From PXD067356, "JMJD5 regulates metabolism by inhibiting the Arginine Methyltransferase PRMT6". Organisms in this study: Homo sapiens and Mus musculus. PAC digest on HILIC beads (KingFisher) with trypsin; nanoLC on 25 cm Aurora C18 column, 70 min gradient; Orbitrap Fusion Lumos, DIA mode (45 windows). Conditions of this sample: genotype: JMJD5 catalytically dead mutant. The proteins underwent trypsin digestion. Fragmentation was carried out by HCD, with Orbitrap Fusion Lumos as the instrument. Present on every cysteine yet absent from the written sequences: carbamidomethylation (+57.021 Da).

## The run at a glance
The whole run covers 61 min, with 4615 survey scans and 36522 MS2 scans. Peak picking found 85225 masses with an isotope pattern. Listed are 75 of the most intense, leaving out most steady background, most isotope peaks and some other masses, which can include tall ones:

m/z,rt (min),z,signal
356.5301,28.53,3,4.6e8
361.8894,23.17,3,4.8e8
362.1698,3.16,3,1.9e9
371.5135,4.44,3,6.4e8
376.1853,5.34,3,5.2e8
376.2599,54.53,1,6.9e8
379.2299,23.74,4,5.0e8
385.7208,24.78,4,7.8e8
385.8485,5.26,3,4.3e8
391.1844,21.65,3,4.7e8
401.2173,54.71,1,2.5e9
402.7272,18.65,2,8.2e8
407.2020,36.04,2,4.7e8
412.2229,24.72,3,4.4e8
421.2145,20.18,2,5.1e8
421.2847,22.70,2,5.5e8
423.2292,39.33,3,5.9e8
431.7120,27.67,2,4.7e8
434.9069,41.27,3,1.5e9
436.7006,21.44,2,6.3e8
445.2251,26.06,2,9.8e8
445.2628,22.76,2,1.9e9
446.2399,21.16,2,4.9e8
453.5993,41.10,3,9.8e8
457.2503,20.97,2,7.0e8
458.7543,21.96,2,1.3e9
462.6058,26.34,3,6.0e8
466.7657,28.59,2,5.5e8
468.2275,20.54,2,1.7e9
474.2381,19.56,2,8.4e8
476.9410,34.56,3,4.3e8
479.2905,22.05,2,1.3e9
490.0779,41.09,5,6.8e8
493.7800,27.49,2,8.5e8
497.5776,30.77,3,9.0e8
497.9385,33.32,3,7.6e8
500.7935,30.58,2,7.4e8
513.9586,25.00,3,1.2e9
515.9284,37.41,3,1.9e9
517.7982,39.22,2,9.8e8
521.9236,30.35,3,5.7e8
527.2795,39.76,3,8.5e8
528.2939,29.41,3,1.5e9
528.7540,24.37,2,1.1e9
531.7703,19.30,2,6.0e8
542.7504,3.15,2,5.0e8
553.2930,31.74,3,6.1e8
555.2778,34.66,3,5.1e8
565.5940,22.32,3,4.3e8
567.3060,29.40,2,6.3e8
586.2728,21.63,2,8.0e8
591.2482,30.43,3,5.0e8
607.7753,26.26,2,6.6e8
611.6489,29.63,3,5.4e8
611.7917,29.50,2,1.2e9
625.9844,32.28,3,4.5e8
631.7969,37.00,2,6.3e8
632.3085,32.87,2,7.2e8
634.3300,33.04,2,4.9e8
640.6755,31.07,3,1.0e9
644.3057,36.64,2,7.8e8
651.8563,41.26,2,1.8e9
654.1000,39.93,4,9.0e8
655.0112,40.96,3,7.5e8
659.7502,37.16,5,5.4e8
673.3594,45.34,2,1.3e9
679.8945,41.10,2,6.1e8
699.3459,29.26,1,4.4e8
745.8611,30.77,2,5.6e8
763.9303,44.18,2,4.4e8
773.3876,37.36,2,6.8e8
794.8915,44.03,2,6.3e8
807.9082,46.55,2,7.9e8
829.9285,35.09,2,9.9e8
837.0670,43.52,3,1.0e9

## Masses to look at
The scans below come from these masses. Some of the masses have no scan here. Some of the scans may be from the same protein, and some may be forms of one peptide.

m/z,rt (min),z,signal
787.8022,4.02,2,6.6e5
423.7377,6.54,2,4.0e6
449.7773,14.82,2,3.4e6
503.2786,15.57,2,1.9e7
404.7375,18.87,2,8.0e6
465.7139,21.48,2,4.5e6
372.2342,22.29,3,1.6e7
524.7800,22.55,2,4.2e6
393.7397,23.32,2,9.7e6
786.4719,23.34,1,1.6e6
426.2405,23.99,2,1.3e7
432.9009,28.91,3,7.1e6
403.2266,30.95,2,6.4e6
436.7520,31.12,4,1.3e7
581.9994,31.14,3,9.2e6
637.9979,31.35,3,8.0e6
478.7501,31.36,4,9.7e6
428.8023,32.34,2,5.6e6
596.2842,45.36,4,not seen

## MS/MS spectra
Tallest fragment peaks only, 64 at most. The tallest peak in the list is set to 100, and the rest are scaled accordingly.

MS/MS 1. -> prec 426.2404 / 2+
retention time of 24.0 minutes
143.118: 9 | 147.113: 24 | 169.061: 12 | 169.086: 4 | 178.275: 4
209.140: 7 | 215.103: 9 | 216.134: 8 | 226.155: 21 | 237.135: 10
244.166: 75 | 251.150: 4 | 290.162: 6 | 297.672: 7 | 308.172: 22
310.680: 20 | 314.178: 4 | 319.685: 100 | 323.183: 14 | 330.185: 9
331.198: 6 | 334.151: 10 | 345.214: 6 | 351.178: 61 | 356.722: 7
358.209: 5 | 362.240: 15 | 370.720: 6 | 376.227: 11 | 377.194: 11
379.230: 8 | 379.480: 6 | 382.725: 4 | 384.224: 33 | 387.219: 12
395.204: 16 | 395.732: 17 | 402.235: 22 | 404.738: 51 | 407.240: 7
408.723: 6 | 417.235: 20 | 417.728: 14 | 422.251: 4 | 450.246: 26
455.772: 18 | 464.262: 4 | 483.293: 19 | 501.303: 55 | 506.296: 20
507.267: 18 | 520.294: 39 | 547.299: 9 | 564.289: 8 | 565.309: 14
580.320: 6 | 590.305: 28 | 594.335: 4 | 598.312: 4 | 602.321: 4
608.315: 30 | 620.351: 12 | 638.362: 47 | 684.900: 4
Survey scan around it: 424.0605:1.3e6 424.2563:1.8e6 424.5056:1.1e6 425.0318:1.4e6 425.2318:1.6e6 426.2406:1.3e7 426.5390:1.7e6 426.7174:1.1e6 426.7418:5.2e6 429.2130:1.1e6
Candidates, best first:
1. [Carbamyl]-GLHVGTPK, good
From: AP-3 complex subunit beta-2 (AP3B2, Q13367)
Fragment assignments: 147.113 = y1 | 209.140 = int HV-CO | 226.155 = y2-H2O | 237.135 = int HV | 244.166 = y2 | 251.150 = int LH | 310.680 = y6-H2O(2+) | 319.685 = y6(2+) | 323.183 = a3 | 345.214 = y3 | 351.178 = b3 | 376.227 = y7(2+) | 384.224 = y4-H2O | 395.204 = int HVGT | 402.235 = y4 | 407.240 = int LHVG | 417.235 = precursor-H2O(2+) | 417.728 = precursor-NH3(2+) | 422.251 = a4 | 450.246 = b4 | 483.293 = y5-H2O | 501.303 = y5 | 507.267 = b5 | 580.320 = a6 | 590.305 = b6-H2O | 608.315 = b6 | 620.351 = y6-H2O | 638.362 = y6

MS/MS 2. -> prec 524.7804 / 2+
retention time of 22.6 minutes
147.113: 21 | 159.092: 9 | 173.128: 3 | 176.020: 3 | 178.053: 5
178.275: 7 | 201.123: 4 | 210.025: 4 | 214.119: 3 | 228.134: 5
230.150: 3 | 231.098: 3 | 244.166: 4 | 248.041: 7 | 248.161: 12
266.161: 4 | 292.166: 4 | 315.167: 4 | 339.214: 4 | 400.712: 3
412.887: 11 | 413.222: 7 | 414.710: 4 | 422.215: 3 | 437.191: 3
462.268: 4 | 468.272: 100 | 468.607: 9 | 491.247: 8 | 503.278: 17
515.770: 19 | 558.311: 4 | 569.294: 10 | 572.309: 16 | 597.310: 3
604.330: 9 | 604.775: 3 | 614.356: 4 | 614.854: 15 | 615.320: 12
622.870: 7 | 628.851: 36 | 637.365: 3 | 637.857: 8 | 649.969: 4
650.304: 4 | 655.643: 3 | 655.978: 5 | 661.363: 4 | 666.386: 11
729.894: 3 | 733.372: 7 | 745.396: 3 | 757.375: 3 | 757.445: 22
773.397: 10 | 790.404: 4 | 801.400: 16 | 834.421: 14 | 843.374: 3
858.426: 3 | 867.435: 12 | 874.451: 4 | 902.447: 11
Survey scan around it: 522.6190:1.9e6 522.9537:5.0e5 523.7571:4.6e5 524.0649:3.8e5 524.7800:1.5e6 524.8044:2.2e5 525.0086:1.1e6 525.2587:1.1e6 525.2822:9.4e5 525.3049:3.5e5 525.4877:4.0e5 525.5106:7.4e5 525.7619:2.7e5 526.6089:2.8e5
Candidates, best first: no peptide assigned

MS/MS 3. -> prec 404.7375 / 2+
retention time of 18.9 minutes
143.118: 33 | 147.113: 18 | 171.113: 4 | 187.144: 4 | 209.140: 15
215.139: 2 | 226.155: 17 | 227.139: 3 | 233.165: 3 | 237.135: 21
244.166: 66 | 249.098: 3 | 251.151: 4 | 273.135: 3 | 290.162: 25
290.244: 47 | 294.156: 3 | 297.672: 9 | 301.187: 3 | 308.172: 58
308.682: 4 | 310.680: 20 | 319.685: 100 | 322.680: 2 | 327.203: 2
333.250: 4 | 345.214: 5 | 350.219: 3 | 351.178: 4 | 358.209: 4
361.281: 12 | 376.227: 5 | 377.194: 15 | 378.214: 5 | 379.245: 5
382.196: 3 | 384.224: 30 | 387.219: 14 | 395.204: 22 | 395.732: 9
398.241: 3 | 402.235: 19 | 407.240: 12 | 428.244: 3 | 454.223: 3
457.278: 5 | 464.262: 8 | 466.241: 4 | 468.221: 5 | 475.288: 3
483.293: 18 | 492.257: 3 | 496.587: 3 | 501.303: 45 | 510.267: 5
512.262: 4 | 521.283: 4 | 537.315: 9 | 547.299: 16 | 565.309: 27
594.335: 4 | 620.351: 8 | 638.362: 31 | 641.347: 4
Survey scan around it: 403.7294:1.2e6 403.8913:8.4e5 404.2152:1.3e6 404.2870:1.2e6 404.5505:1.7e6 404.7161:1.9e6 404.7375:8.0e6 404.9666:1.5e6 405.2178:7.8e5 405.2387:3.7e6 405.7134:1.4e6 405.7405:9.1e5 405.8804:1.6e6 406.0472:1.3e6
Against scan 1, the neutral mass is about 43.01 Da lighter. The peaks in common include scan 1's y1, y2, y3, y4, y5, y6, y6(2+) and y7(2+). Shifted by that mass: scan 1's b3 to 308.172, b4 to 407.240, b5 to 464.262, b6 to 565.309.
Candidates, best first:
1. GLHVGTPK, firm
From: AP-3 complex subunit beta-2 (AP3B2, Q13367)
Fragment assignments: 143.118 = a2 | 147.113 = y1 | 171.113 = b2 | 209.140 = int HV-CO | 226.155 = y2-H2O | 227.139 = y2-NH3 | 237.135 = int HV | 244.166 = y2 | 251.151 = int LH | 290.162 = b3-H2O | 294.156 = int HVG | 308.172 = b3 | 310.680 = y6-H2O(2+) | 319.685 = y6(2+) | 322.680 = b7-H2O(2+) | 327.203 = y3-H2O | 345.214 = y3 | 350.219 = int LHV | 376.227 = y7(2+) | 379.245 = a4 | 384.224 = y4-H2O | 395.204 = int HVGT | 395.732 = precursor-H2O(2+) | 402.235 = y4 | 407.240 = b4 | 464.262 = b5 | 483.293 = y5-H2O | 501.303 = y5 | 537.315 = a6 | 547.299 = b6-H2O | 565.309 = b6 | 620.351 = y6-H2O | 638.362 = y6

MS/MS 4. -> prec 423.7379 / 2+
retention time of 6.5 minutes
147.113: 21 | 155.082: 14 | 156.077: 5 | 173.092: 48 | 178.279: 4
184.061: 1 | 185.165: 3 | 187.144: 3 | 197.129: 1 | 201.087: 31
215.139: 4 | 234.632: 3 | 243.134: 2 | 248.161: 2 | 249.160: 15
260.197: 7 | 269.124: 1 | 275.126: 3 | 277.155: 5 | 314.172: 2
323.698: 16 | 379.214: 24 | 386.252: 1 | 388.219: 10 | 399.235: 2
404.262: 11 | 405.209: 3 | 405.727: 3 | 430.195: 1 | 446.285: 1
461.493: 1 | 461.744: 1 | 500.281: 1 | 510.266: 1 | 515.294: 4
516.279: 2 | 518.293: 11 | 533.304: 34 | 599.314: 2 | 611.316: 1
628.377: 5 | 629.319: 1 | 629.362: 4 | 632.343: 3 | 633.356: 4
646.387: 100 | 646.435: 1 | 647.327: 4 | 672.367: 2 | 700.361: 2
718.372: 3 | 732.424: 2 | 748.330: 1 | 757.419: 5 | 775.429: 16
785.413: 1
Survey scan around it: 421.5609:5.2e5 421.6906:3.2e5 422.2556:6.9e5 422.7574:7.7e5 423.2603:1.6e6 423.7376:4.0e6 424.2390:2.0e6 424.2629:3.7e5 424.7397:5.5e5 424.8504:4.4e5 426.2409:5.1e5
Candidates, best first:
1. AELERTK, firm
From: MORC family CW-type zinc finger protein 4 (MORC4, Q8TE76)
Fragment assignments: 147.113 = y1 | 173.092 = a2 | 201.087 = b2 | 215.139 = int EL-CO | 243.134 = int EL | 248.161 = y2 | 314.172 = b3 | 323.698 = y5(2+) | 379.214 = y6-H2O(2+) | 386.252 = y3-H2O | 388.219 = y6(2+) | 399.235 = int LER | 404.262 = y3 | 500.281 = int LERT | 515.294 = y4-H2O | 516.279 = y4-NH3 | 533.304 = y4 | 599.314 = b5 | 628.377 = y5-H2O | 629.362 = y5-NH3 | 646.387 = y5 | 672.367 = a6 | 700.361 = b6 | 757.419 = y6-H2O | 775.429 = y6

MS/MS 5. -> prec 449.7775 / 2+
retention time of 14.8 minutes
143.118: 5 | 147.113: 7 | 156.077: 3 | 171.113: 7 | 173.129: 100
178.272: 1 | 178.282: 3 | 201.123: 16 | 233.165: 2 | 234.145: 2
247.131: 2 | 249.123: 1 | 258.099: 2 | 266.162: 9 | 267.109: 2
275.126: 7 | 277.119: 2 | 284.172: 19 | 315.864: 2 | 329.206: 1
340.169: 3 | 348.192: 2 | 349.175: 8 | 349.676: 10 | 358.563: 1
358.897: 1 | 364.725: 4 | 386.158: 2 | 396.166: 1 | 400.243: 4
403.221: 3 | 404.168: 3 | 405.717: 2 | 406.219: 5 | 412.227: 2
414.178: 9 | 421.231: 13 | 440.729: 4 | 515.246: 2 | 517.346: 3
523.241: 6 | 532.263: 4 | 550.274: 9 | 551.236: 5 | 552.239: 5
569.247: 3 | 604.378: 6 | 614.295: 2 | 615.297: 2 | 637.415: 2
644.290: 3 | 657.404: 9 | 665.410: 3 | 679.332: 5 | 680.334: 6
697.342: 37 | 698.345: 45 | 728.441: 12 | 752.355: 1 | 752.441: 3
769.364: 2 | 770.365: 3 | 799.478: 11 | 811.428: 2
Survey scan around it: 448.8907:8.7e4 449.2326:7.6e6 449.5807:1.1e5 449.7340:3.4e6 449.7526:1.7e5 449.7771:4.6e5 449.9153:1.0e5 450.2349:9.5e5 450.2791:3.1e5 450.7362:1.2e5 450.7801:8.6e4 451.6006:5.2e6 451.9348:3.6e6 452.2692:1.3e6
Candidates, best first:
1. VAAPRAVSK, firm
From: Acyl-CoA dehydrogenase family member 11 (ACAD11, Q709F0)
Fragment assignments: 143.118 = a2 | 147.113 = y1 | 171.113 = b2 | 234.145 = y2 | 329.206 = y6(2+) | 364.725 = y7(2+) | 400.243 = y8(2+) | 637.415 = a7 | 657.404 = y6 | 665.410 = b7 | 728.441 = y7 | 752.441 = b8 | 799.478 = y8
Likely interfering peptide: SLFEHHK/2 at m/z 449.23, with 201.123 = b2 | 284.172 = y2 | 348.192 = b3 | 421.231 = y3 | 550.274 = y4 | 614.295 = b5 | 697.342 = y5

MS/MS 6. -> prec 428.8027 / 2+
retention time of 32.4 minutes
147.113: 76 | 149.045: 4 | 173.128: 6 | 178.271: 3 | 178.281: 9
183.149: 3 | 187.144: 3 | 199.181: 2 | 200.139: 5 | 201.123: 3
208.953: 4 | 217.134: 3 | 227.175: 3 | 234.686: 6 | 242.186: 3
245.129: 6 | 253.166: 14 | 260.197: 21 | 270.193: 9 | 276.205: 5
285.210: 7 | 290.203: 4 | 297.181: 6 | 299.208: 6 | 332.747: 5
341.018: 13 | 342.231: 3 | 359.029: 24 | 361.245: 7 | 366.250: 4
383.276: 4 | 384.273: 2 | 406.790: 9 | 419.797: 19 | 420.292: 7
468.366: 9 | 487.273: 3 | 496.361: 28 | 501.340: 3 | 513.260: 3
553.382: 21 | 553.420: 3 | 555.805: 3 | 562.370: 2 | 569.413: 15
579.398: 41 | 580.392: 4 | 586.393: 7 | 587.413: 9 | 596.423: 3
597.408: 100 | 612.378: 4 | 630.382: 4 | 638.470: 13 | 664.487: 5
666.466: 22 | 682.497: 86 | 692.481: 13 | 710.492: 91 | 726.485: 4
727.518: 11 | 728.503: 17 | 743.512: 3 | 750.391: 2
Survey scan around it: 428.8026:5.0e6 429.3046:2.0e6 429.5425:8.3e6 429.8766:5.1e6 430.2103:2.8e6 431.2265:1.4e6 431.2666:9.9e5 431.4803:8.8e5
Candidates, best first:
1. IRLLTLK, firm
From: Acyl-CoA dehydrogenase family member 11 (ACAD11, Q709F0)
Fragment assignments: 147.113 = y1 | 199.181 = int LL-CO | 227.175 = int LL | 242.186 = y2-H2O | 253.166 = b2-NH3 | 260.197 = y2 | 270.193 = b2 | 290.203 = b5-H2O(2+) | 299.208 = b5(2+) | 361.245 = y3 | 366.250 = b3-NH3 | 383.276 = b3 | 419.797 = precursor-H2O(2+) | 420.292 = precursor-NH3(2+) | 468.366 = a4 | 496.361 = b4 | 569.413 = a5 | 579.398 = b5-H2O | 587.413 = y5 | 597.408 = b5 | 682.497 = a6 | 692.481 = b6-H2O | 710.492 = b6 | 726.485 = y6-NH3 | 743.512 = y6

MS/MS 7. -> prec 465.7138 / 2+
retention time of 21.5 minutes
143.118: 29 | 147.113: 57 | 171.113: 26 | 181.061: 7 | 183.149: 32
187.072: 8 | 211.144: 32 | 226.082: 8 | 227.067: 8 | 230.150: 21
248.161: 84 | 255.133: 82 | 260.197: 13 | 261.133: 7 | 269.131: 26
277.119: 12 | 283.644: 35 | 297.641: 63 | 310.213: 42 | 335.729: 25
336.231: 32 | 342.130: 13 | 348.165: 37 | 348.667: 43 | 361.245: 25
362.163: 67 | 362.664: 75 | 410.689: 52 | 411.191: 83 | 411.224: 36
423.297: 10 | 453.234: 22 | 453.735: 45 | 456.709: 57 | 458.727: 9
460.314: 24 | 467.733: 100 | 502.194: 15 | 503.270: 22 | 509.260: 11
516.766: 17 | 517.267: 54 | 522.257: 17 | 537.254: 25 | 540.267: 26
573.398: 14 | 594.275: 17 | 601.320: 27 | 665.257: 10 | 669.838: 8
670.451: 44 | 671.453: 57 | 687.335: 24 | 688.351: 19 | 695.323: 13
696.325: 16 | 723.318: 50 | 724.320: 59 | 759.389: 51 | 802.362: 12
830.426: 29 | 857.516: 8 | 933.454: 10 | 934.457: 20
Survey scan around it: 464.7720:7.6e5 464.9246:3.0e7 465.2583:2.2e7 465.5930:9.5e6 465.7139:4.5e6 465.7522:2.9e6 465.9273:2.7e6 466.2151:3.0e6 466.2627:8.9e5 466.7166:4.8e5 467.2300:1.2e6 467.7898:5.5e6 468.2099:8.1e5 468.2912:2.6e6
Candidates, best first:
1. QDFEYTK, firm
From: MORC family CW-type zinc finger protein 4 (MORC4, Q8TE76)
Fragment assignments: 147.113 = y1 | 226.082 = b2-H2O | 227.067 = b2-NH3 | 230.150 = y2-H2O | 248.161 = y2 | 411.224 = y3 | 456.709 = precursor-H2O(2+) | 502.194 = b4-H2O | 522.257 = y4-H2O | 540.267 = y4 | 665.257 = b5-H2O | 687.335 = y5 | 802.362 = y6
Likely interfering peptide: GGREHGEPLVITK/3 at m/z 464.92, with 361.245 = y3 | 460.314 = y4 | 537.254 = b5 | 573.398 = y5 | 594.275 = b6 | 670.451 = y6 | 723.318 = b7 | 933.454 = b9

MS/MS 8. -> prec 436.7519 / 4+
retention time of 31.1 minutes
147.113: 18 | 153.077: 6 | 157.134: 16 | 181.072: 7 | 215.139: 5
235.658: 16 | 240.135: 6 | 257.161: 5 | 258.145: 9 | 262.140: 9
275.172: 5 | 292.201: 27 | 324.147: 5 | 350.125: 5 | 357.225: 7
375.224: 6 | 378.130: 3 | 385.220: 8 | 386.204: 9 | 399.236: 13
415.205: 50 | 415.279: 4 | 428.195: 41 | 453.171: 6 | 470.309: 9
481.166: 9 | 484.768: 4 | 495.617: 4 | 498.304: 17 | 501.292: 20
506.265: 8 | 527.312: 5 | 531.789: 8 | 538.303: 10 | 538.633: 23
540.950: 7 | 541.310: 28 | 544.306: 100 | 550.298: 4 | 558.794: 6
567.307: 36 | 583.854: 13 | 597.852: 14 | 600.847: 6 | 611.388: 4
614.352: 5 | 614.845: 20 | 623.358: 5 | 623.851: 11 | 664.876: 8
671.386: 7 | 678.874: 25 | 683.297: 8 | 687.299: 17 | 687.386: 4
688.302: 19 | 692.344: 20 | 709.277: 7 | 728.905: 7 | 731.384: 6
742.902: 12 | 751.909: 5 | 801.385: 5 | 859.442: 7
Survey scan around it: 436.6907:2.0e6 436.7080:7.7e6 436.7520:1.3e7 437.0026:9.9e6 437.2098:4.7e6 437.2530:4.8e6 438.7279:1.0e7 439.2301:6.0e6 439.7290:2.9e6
Candidates, best first:
1. LERVLAERNLFQQK, firm
From: MORC family CW-type zinc finger protein 4 (MORC4, Q8TE76)
Fragment assignments: 147.113 = y1 | 215.139 = a2 | 257.161 = y2-H2O | 258.145 = y2-NH3 | 275.172 = y2 | 385.220 = y3-H2O | 386.204 = y3-NH3 | 399.236 = b3 | 470.309 = a4 | 498.304 = b4 | 501.292 = y12(3+) | 531.789 = y8(2+) | 541.310 = b9(2+) | 544.306 = y13(3+) | 550.298 = y4 | 558.794 = y9-NH3(2+) | 567.307 = y9(2+) | 597.852 = b10(2+) | 611.388 = b5 | 614.845 = y10-H2O(2+) | 623.851 = y10(2+) | 664.876 = y11-NH3(2+) | 671.386 = b11(2+)

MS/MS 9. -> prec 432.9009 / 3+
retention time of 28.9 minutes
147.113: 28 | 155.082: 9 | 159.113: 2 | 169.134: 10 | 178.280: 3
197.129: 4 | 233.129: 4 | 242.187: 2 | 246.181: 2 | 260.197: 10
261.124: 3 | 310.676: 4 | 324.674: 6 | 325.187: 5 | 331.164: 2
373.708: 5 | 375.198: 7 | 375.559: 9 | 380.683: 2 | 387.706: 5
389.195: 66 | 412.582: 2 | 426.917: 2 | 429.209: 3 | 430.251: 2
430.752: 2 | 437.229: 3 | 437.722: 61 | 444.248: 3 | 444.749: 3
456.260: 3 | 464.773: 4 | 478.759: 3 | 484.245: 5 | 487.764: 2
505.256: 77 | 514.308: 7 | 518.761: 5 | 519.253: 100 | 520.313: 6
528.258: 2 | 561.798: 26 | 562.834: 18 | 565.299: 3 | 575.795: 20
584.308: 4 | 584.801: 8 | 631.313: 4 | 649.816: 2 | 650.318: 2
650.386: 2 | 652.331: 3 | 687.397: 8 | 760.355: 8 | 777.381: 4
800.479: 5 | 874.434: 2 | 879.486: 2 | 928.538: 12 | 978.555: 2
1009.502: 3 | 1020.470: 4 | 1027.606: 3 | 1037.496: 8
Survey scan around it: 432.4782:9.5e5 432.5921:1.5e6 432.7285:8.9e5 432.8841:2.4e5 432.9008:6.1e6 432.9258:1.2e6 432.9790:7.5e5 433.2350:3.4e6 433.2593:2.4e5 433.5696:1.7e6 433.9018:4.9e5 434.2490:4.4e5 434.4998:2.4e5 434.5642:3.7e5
Candidates, best first:
1. RRGMFEPYLK, firm
From: AP-3 complex subunit beta-2 (AP3B2, Q13367)
Fragment assignments: 147.113 = y1 | 233.129 = int PY-CO | 242.187 = y2-H2O | 260.197 = y2 | 261.124 = int PY | 324.674 = b5(2+) | 380.683 = b6-NH3(2+) | 389.195 = b6(2+) | 429.209 = b7-NH3(2+) | 437.722 = b7(2+) | 484.245 = b4-NH3 | 519.253 = b8(2+) | 520.313 = y4 | 561.798 = y9-H2O(2+) | 575.795 = b9(2+) | 631.313 = b5-NH3 | 760.355 = b6-NH3 | 777.381 = b6 | 874.434 = b7 | 1009.502 = a8 | 1020.470 = b8-NH3 | 1037.496 = b8

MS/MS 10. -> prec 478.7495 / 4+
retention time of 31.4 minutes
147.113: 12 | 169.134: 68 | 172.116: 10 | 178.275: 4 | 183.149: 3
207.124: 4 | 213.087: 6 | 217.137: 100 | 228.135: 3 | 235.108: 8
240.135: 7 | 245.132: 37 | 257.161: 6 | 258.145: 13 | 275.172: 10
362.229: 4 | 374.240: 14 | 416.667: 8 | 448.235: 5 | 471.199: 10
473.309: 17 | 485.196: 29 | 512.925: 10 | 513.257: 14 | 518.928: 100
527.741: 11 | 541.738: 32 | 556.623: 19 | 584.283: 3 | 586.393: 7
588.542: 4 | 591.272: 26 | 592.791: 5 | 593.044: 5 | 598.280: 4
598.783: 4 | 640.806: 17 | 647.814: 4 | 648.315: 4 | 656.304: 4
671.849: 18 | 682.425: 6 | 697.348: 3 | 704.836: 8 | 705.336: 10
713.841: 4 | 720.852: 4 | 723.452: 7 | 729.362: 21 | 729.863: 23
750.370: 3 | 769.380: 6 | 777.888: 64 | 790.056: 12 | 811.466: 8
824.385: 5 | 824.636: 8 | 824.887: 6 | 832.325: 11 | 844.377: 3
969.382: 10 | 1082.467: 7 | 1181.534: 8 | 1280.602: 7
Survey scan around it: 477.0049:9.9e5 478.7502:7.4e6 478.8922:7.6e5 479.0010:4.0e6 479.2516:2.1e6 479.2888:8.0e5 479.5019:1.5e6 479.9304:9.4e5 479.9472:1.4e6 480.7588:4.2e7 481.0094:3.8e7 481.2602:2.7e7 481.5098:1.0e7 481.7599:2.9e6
Candidates, best first:
1. LMLPDTCRSDHIVVQK, firm
From: AP-3 complex subunit beta-2 (AP3B2, Q13367)
Fragment assignments: 147.113 = y1 | 213.087 = int PD | 217.137 = a2 | 228.135 = int VQ | 245.132 = b2 | 257.161 = y2-H2O | 258.145 = y2-NH3 | 275.172 = y2 | 362.229 = y6(2+) | 374.240 = y3 | 448.235 = y11(3+) | 473.309 = y4 | 518.928 = y13(3+) | 556.623 = y14(3+) | 586.393 = y5 | 671.849 = y11(2+) | 720.852 = y12-NH3(2+) | 723.452 = y6 | 729.362 = y12(2+) | 729.863 = y12(2+) iso1 | 769.380 = y13-NH3(2+) | 777.888 = y13(2+)

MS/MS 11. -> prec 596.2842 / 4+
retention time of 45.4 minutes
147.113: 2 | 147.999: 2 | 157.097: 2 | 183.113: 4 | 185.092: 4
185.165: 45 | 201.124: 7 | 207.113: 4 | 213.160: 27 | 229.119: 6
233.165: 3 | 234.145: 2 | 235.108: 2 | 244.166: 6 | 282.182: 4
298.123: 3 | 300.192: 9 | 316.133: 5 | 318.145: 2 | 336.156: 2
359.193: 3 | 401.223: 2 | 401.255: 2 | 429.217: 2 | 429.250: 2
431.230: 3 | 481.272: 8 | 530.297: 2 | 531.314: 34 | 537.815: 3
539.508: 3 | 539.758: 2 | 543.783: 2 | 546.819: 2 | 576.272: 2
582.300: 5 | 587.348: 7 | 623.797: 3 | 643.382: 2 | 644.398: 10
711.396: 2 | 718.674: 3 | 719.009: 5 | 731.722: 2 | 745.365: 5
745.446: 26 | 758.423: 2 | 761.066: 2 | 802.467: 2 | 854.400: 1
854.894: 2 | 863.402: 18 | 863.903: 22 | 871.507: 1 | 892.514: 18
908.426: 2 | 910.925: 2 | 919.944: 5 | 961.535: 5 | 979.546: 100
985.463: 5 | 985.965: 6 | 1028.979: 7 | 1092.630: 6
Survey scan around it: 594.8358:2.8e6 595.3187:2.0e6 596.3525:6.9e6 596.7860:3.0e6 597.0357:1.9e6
Candidates, best first:
1. IDPSMLPARWFCYYNSHPK, firm
From: MORC family CW-type zinc finger protein 4 (MORC4, Q8TE76)
Fragment assignments: 147.113 = y1 | 201.124 = a2 | 229.119 = b2 | 244.166 = y2 | 582.300 = y5 | 718.674 = y17(3+) | 719.009 = y17(3+) iso1 | 745.365 = y6 | 854.400 = y13-H2O(2+) | 854.894 = y13-NH3(2+) | 863.402 = y13(2+) | 863.903 = y13(2+) iso1 | 908.426 = y7 | 919.944 = y14(2+) | 985.463 = y15(2+) | 985.965 = y15(2+) iso1 | 1028.979 = y16(2+)

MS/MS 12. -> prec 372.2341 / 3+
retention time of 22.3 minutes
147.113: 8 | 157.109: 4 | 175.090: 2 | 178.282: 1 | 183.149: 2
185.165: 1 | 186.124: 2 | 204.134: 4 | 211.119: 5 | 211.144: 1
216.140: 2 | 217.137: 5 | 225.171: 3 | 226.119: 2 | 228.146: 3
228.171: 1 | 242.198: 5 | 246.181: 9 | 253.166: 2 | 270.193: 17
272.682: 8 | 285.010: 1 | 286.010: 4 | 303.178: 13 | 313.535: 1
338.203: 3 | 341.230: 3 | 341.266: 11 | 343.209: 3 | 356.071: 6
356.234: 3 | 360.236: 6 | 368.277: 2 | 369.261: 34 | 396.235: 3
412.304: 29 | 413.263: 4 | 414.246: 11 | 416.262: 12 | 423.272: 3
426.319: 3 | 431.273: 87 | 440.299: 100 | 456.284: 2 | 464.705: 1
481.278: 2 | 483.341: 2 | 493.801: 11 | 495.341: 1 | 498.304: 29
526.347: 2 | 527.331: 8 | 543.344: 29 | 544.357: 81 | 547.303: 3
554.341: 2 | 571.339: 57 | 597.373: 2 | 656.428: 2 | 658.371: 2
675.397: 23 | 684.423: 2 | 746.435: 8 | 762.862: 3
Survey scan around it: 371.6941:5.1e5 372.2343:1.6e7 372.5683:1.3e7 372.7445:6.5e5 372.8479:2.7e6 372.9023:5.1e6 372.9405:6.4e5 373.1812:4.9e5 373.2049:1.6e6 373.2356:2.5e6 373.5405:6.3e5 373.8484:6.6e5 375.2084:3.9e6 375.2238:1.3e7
Candidates, best first:
1. RIVAMIARGK, firm
From: AP-3 complex subunit beta-2 (AP3B2, Q13367)
Fragment assignments: 147.113 = y1 | 186.124 = y2-H2O | 204.134 = y2 | 216.140 = y4(2+) | 228.146 = int AR | 242.198 = a2 | 253.166 = b2-NH3 | 270.193 = b2 | 272.682 = y5(2+) | 338.203 = y6(2+) | 341.230 = int IAR | 341.266 = a3 | 343.209 = y3-NH3 | 360.236 = y3 | 369.261 = b3 | 412.304 = a4 | 413.263 = y4-H2O | 414.246 = y4-NH3 | 423.272 = b4-NH3 | 431.273 = y4 | 440.299 = b4 | 456.284 = b8(2+) | 527.331 = y5-NH3 | 543.344 = a5 | 544.357 = y5 | 571.339 = b5 | 656.428 = a6 | 658.371 = y6-NH3 | 675.397 = y6 | 684.423 = b6 | 746.435 = y7

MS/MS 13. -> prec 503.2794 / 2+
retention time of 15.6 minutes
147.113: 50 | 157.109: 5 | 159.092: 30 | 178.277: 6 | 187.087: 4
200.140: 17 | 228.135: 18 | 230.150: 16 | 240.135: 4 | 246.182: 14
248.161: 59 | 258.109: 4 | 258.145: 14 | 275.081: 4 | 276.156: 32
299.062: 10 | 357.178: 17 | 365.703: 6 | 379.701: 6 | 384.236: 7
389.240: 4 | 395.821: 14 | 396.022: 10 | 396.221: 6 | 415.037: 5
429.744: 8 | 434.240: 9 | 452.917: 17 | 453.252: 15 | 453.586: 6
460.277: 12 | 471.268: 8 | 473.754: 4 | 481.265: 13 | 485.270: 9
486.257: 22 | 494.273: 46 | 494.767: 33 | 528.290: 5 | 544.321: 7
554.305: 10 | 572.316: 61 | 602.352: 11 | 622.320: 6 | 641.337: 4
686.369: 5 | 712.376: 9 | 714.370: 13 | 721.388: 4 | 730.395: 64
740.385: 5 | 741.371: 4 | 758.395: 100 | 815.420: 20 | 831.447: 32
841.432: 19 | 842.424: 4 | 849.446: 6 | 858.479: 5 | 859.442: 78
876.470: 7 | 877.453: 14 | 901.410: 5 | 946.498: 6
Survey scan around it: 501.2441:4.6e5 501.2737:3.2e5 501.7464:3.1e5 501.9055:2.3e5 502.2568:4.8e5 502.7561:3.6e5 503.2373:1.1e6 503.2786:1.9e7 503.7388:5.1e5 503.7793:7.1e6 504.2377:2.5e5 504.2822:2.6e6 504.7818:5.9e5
Candidates, best first:
1. RQVSTWTK, firm
From: Acyl-CoA dehydrogenase family member 11 (ACAD11, Q709F0)
Fragment assignments: 147.113 = y1 | 159.092 = Imm-W | 200.140 = int QV-CO | 228.135 = int QV | 230.150 = y2-H2O | 248.161 = y2 | 379.701 = b6(2+) | 384.236 = b3 | 434.240 = y3 | 471.268 = b4 | 494.273 = precursor-H2O(2+) | 494.767 = precursor-NH3(2+) | 544.321 = a5 | 554.305 = b5-H2O | 572.316 = b5 | 622.320 = y5 | 721.388 = y6 | 730.395 = a6 | 740.385 = b6-H2O | 741.371 = b6-NH3 | 758.395 = b6 | 831.447 = a7 | 841.432 = b7-H2O | 842.424 = b7-NH3 | 849.446 = y7 | 859.442 = b7

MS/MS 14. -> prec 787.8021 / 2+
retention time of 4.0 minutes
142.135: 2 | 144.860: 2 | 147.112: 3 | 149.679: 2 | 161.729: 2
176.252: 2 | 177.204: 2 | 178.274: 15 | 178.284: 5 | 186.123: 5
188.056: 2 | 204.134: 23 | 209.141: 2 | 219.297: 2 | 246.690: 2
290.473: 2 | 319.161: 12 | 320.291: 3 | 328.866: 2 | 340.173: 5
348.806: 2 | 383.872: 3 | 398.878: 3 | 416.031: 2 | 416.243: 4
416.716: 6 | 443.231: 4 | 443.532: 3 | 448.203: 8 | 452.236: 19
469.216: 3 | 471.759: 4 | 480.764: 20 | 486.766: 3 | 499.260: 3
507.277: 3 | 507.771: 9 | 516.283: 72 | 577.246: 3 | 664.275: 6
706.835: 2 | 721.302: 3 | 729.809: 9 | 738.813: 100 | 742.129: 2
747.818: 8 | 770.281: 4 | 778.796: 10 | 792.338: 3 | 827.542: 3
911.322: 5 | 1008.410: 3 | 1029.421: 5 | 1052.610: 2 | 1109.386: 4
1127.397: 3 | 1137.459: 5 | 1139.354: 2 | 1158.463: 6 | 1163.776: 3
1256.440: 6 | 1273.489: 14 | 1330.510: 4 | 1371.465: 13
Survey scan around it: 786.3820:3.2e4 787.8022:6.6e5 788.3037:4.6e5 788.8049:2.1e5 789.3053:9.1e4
Candidates, best first:
1. GRGS[Phospho]ESEQSEEDGK, good
From: AP-3 complex subunit beta-2 (AP3B2, Q13367)
Fragment assignments: 147.112 = y1 | 186.123 = y2-H2O | 204.134 = y2 | 319.161 = y3 | 340.173 = b4-H3PO4 | 448.203 = y4 | 469.216 = b5-H3PO4 | 577.246 = y5 | 664.275 = y6 | 738.813 = precursor-H3PO4(2+) | 778.796 = precursor-H2O(2+) | 792.338 = y7 | 911.322 = b8 | 1008.410 = y9 | 1029.421 = b10-H3PO4 | 1109.386 = b10-H2O | 1127.397 = b10 | 1137.459 = y10 | 1158.463 = b11-H3PO4 | 1256.440 = b11 | 1273.489 = b12-H3PO4 | 1330.510 = b13-H3PO4 | 1371.465 = b12

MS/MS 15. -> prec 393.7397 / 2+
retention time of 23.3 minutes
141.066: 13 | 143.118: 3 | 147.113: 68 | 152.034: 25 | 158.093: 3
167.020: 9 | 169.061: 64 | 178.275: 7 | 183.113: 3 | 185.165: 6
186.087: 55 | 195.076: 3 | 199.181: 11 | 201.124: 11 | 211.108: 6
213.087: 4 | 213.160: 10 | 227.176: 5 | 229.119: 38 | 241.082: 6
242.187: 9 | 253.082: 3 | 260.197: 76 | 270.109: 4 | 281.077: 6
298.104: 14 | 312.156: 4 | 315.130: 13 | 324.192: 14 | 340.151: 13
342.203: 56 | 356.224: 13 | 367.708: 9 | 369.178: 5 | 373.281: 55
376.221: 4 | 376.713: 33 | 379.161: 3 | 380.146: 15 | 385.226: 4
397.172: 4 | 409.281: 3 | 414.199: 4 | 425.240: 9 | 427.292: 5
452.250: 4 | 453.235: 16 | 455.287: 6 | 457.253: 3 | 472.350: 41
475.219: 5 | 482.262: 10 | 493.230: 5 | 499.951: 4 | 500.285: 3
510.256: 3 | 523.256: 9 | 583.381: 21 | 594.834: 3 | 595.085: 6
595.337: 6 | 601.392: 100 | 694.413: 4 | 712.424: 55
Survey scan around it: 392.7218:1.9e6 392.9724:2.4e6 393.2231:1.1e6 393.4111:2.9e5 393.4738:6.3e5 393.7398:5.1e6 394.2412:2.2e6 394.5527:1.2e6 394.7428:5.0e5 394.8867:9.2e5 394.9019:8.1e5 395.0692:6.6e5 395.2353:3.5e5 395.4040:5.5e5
Candidates, best first:
1. GQEVLIK, firm
From: Acyl-CoA dehydrogenase family member 11 (ACAD11, Q709F0)
Fragment assignments: 147.113 = y1 | 158.093 = a2 | 169.061 = b2-NH3 | 185.165 = int VL-CO | 186.087 = b2 | 199.181 = int LI-CO | 201.124 = int EV-CO | 211.108 = int EV-H2O | 213.160 = int VL | 227.176 = int LI | 229.119 = int EV | 242.187 = y2-H2O | 260.197 = y2 | 298.104 = b3-NH3 | 315.130 = b3 | 324.192 = int EVL-H2O | 342.203 = int EVL | 356.224 = y6-H2O(2+) | 373.281 = y3 | 385.226 = precursor-NH3(2+) | 397.172 = b4-NH3 | 414.199 = b4 | 455.287 = int EVLI | 472.350 = y4 | 510.256 = b5-NH3 | 583.381 = y5-H2O | 601.392 = y5 | 712.424 = y6-NH3

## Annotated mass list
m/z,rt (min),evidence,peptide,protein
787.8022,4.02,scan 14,GRGS[Phospho]ESEQSEEDGK,AP3B2
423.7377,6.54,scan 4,AELERTK,MORC4
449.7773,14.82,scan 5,VAAPRAVSK,ACAD11
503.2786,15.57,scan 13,RQVSTWTK,ACAD11
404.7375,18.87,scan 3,GLHVGTPK,AP3B2
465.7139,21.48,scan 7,QDFEYTK,MORC4
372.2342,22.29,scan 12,RIVAMIARGK,AP3B2
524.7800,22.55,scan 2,no label,-
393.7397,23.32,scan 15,GQEVLIK,ACAD11
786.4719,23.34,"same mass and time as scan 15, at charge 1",GQEVLIK,ACAD11
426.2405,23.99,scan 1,[Carbamyl]-GLHVGTPK,AP3B2
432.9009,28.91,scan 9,RRGMFEPYLK,AP3B2
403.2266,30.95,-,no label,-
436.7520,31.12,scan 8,LERVLAERNLFQQK,MORC4
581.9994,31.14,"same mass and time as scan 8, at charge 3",LERVLAERNLFQQK,MORC4
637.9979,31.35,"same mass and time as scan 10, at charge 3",LMLPDTCRSDHIVVQK,AP3B2
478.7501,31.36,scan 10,LMLPDTCRSDHIVVQK,AP3B2
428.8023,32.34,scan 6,IRLLTLK,ACAD11
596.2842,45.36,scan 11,IDPSMLPARWFCYYNSHPK,MORC4

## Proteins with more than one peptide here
- Scans 1, 3, 9, 10, 12 and 14: 5 peptides of AP-3 complex subunit beta-2 (AP3B2, Q13367). These scans cover residues 60-69, 369-378, 730-743, 905-912 and 999-1014 of its 1082 residues.
- Scans 4, 7, 8 and 11: 4 peptides of MORC family CW-type zinc finger protein 4 (MORC4, Q8TE76). These scans cover residues 377-383, 442-460, 779-792 and 844-850 of its 937 residues.
- Scans 5, 6, 13 and 15: 4 peptides of Acyl-CoA dehydrogenase family member 11 (ACAD11, Q709F0). These scans cover residues 178-185, 379-385, 684-690 and 712-720 of its 780 residues.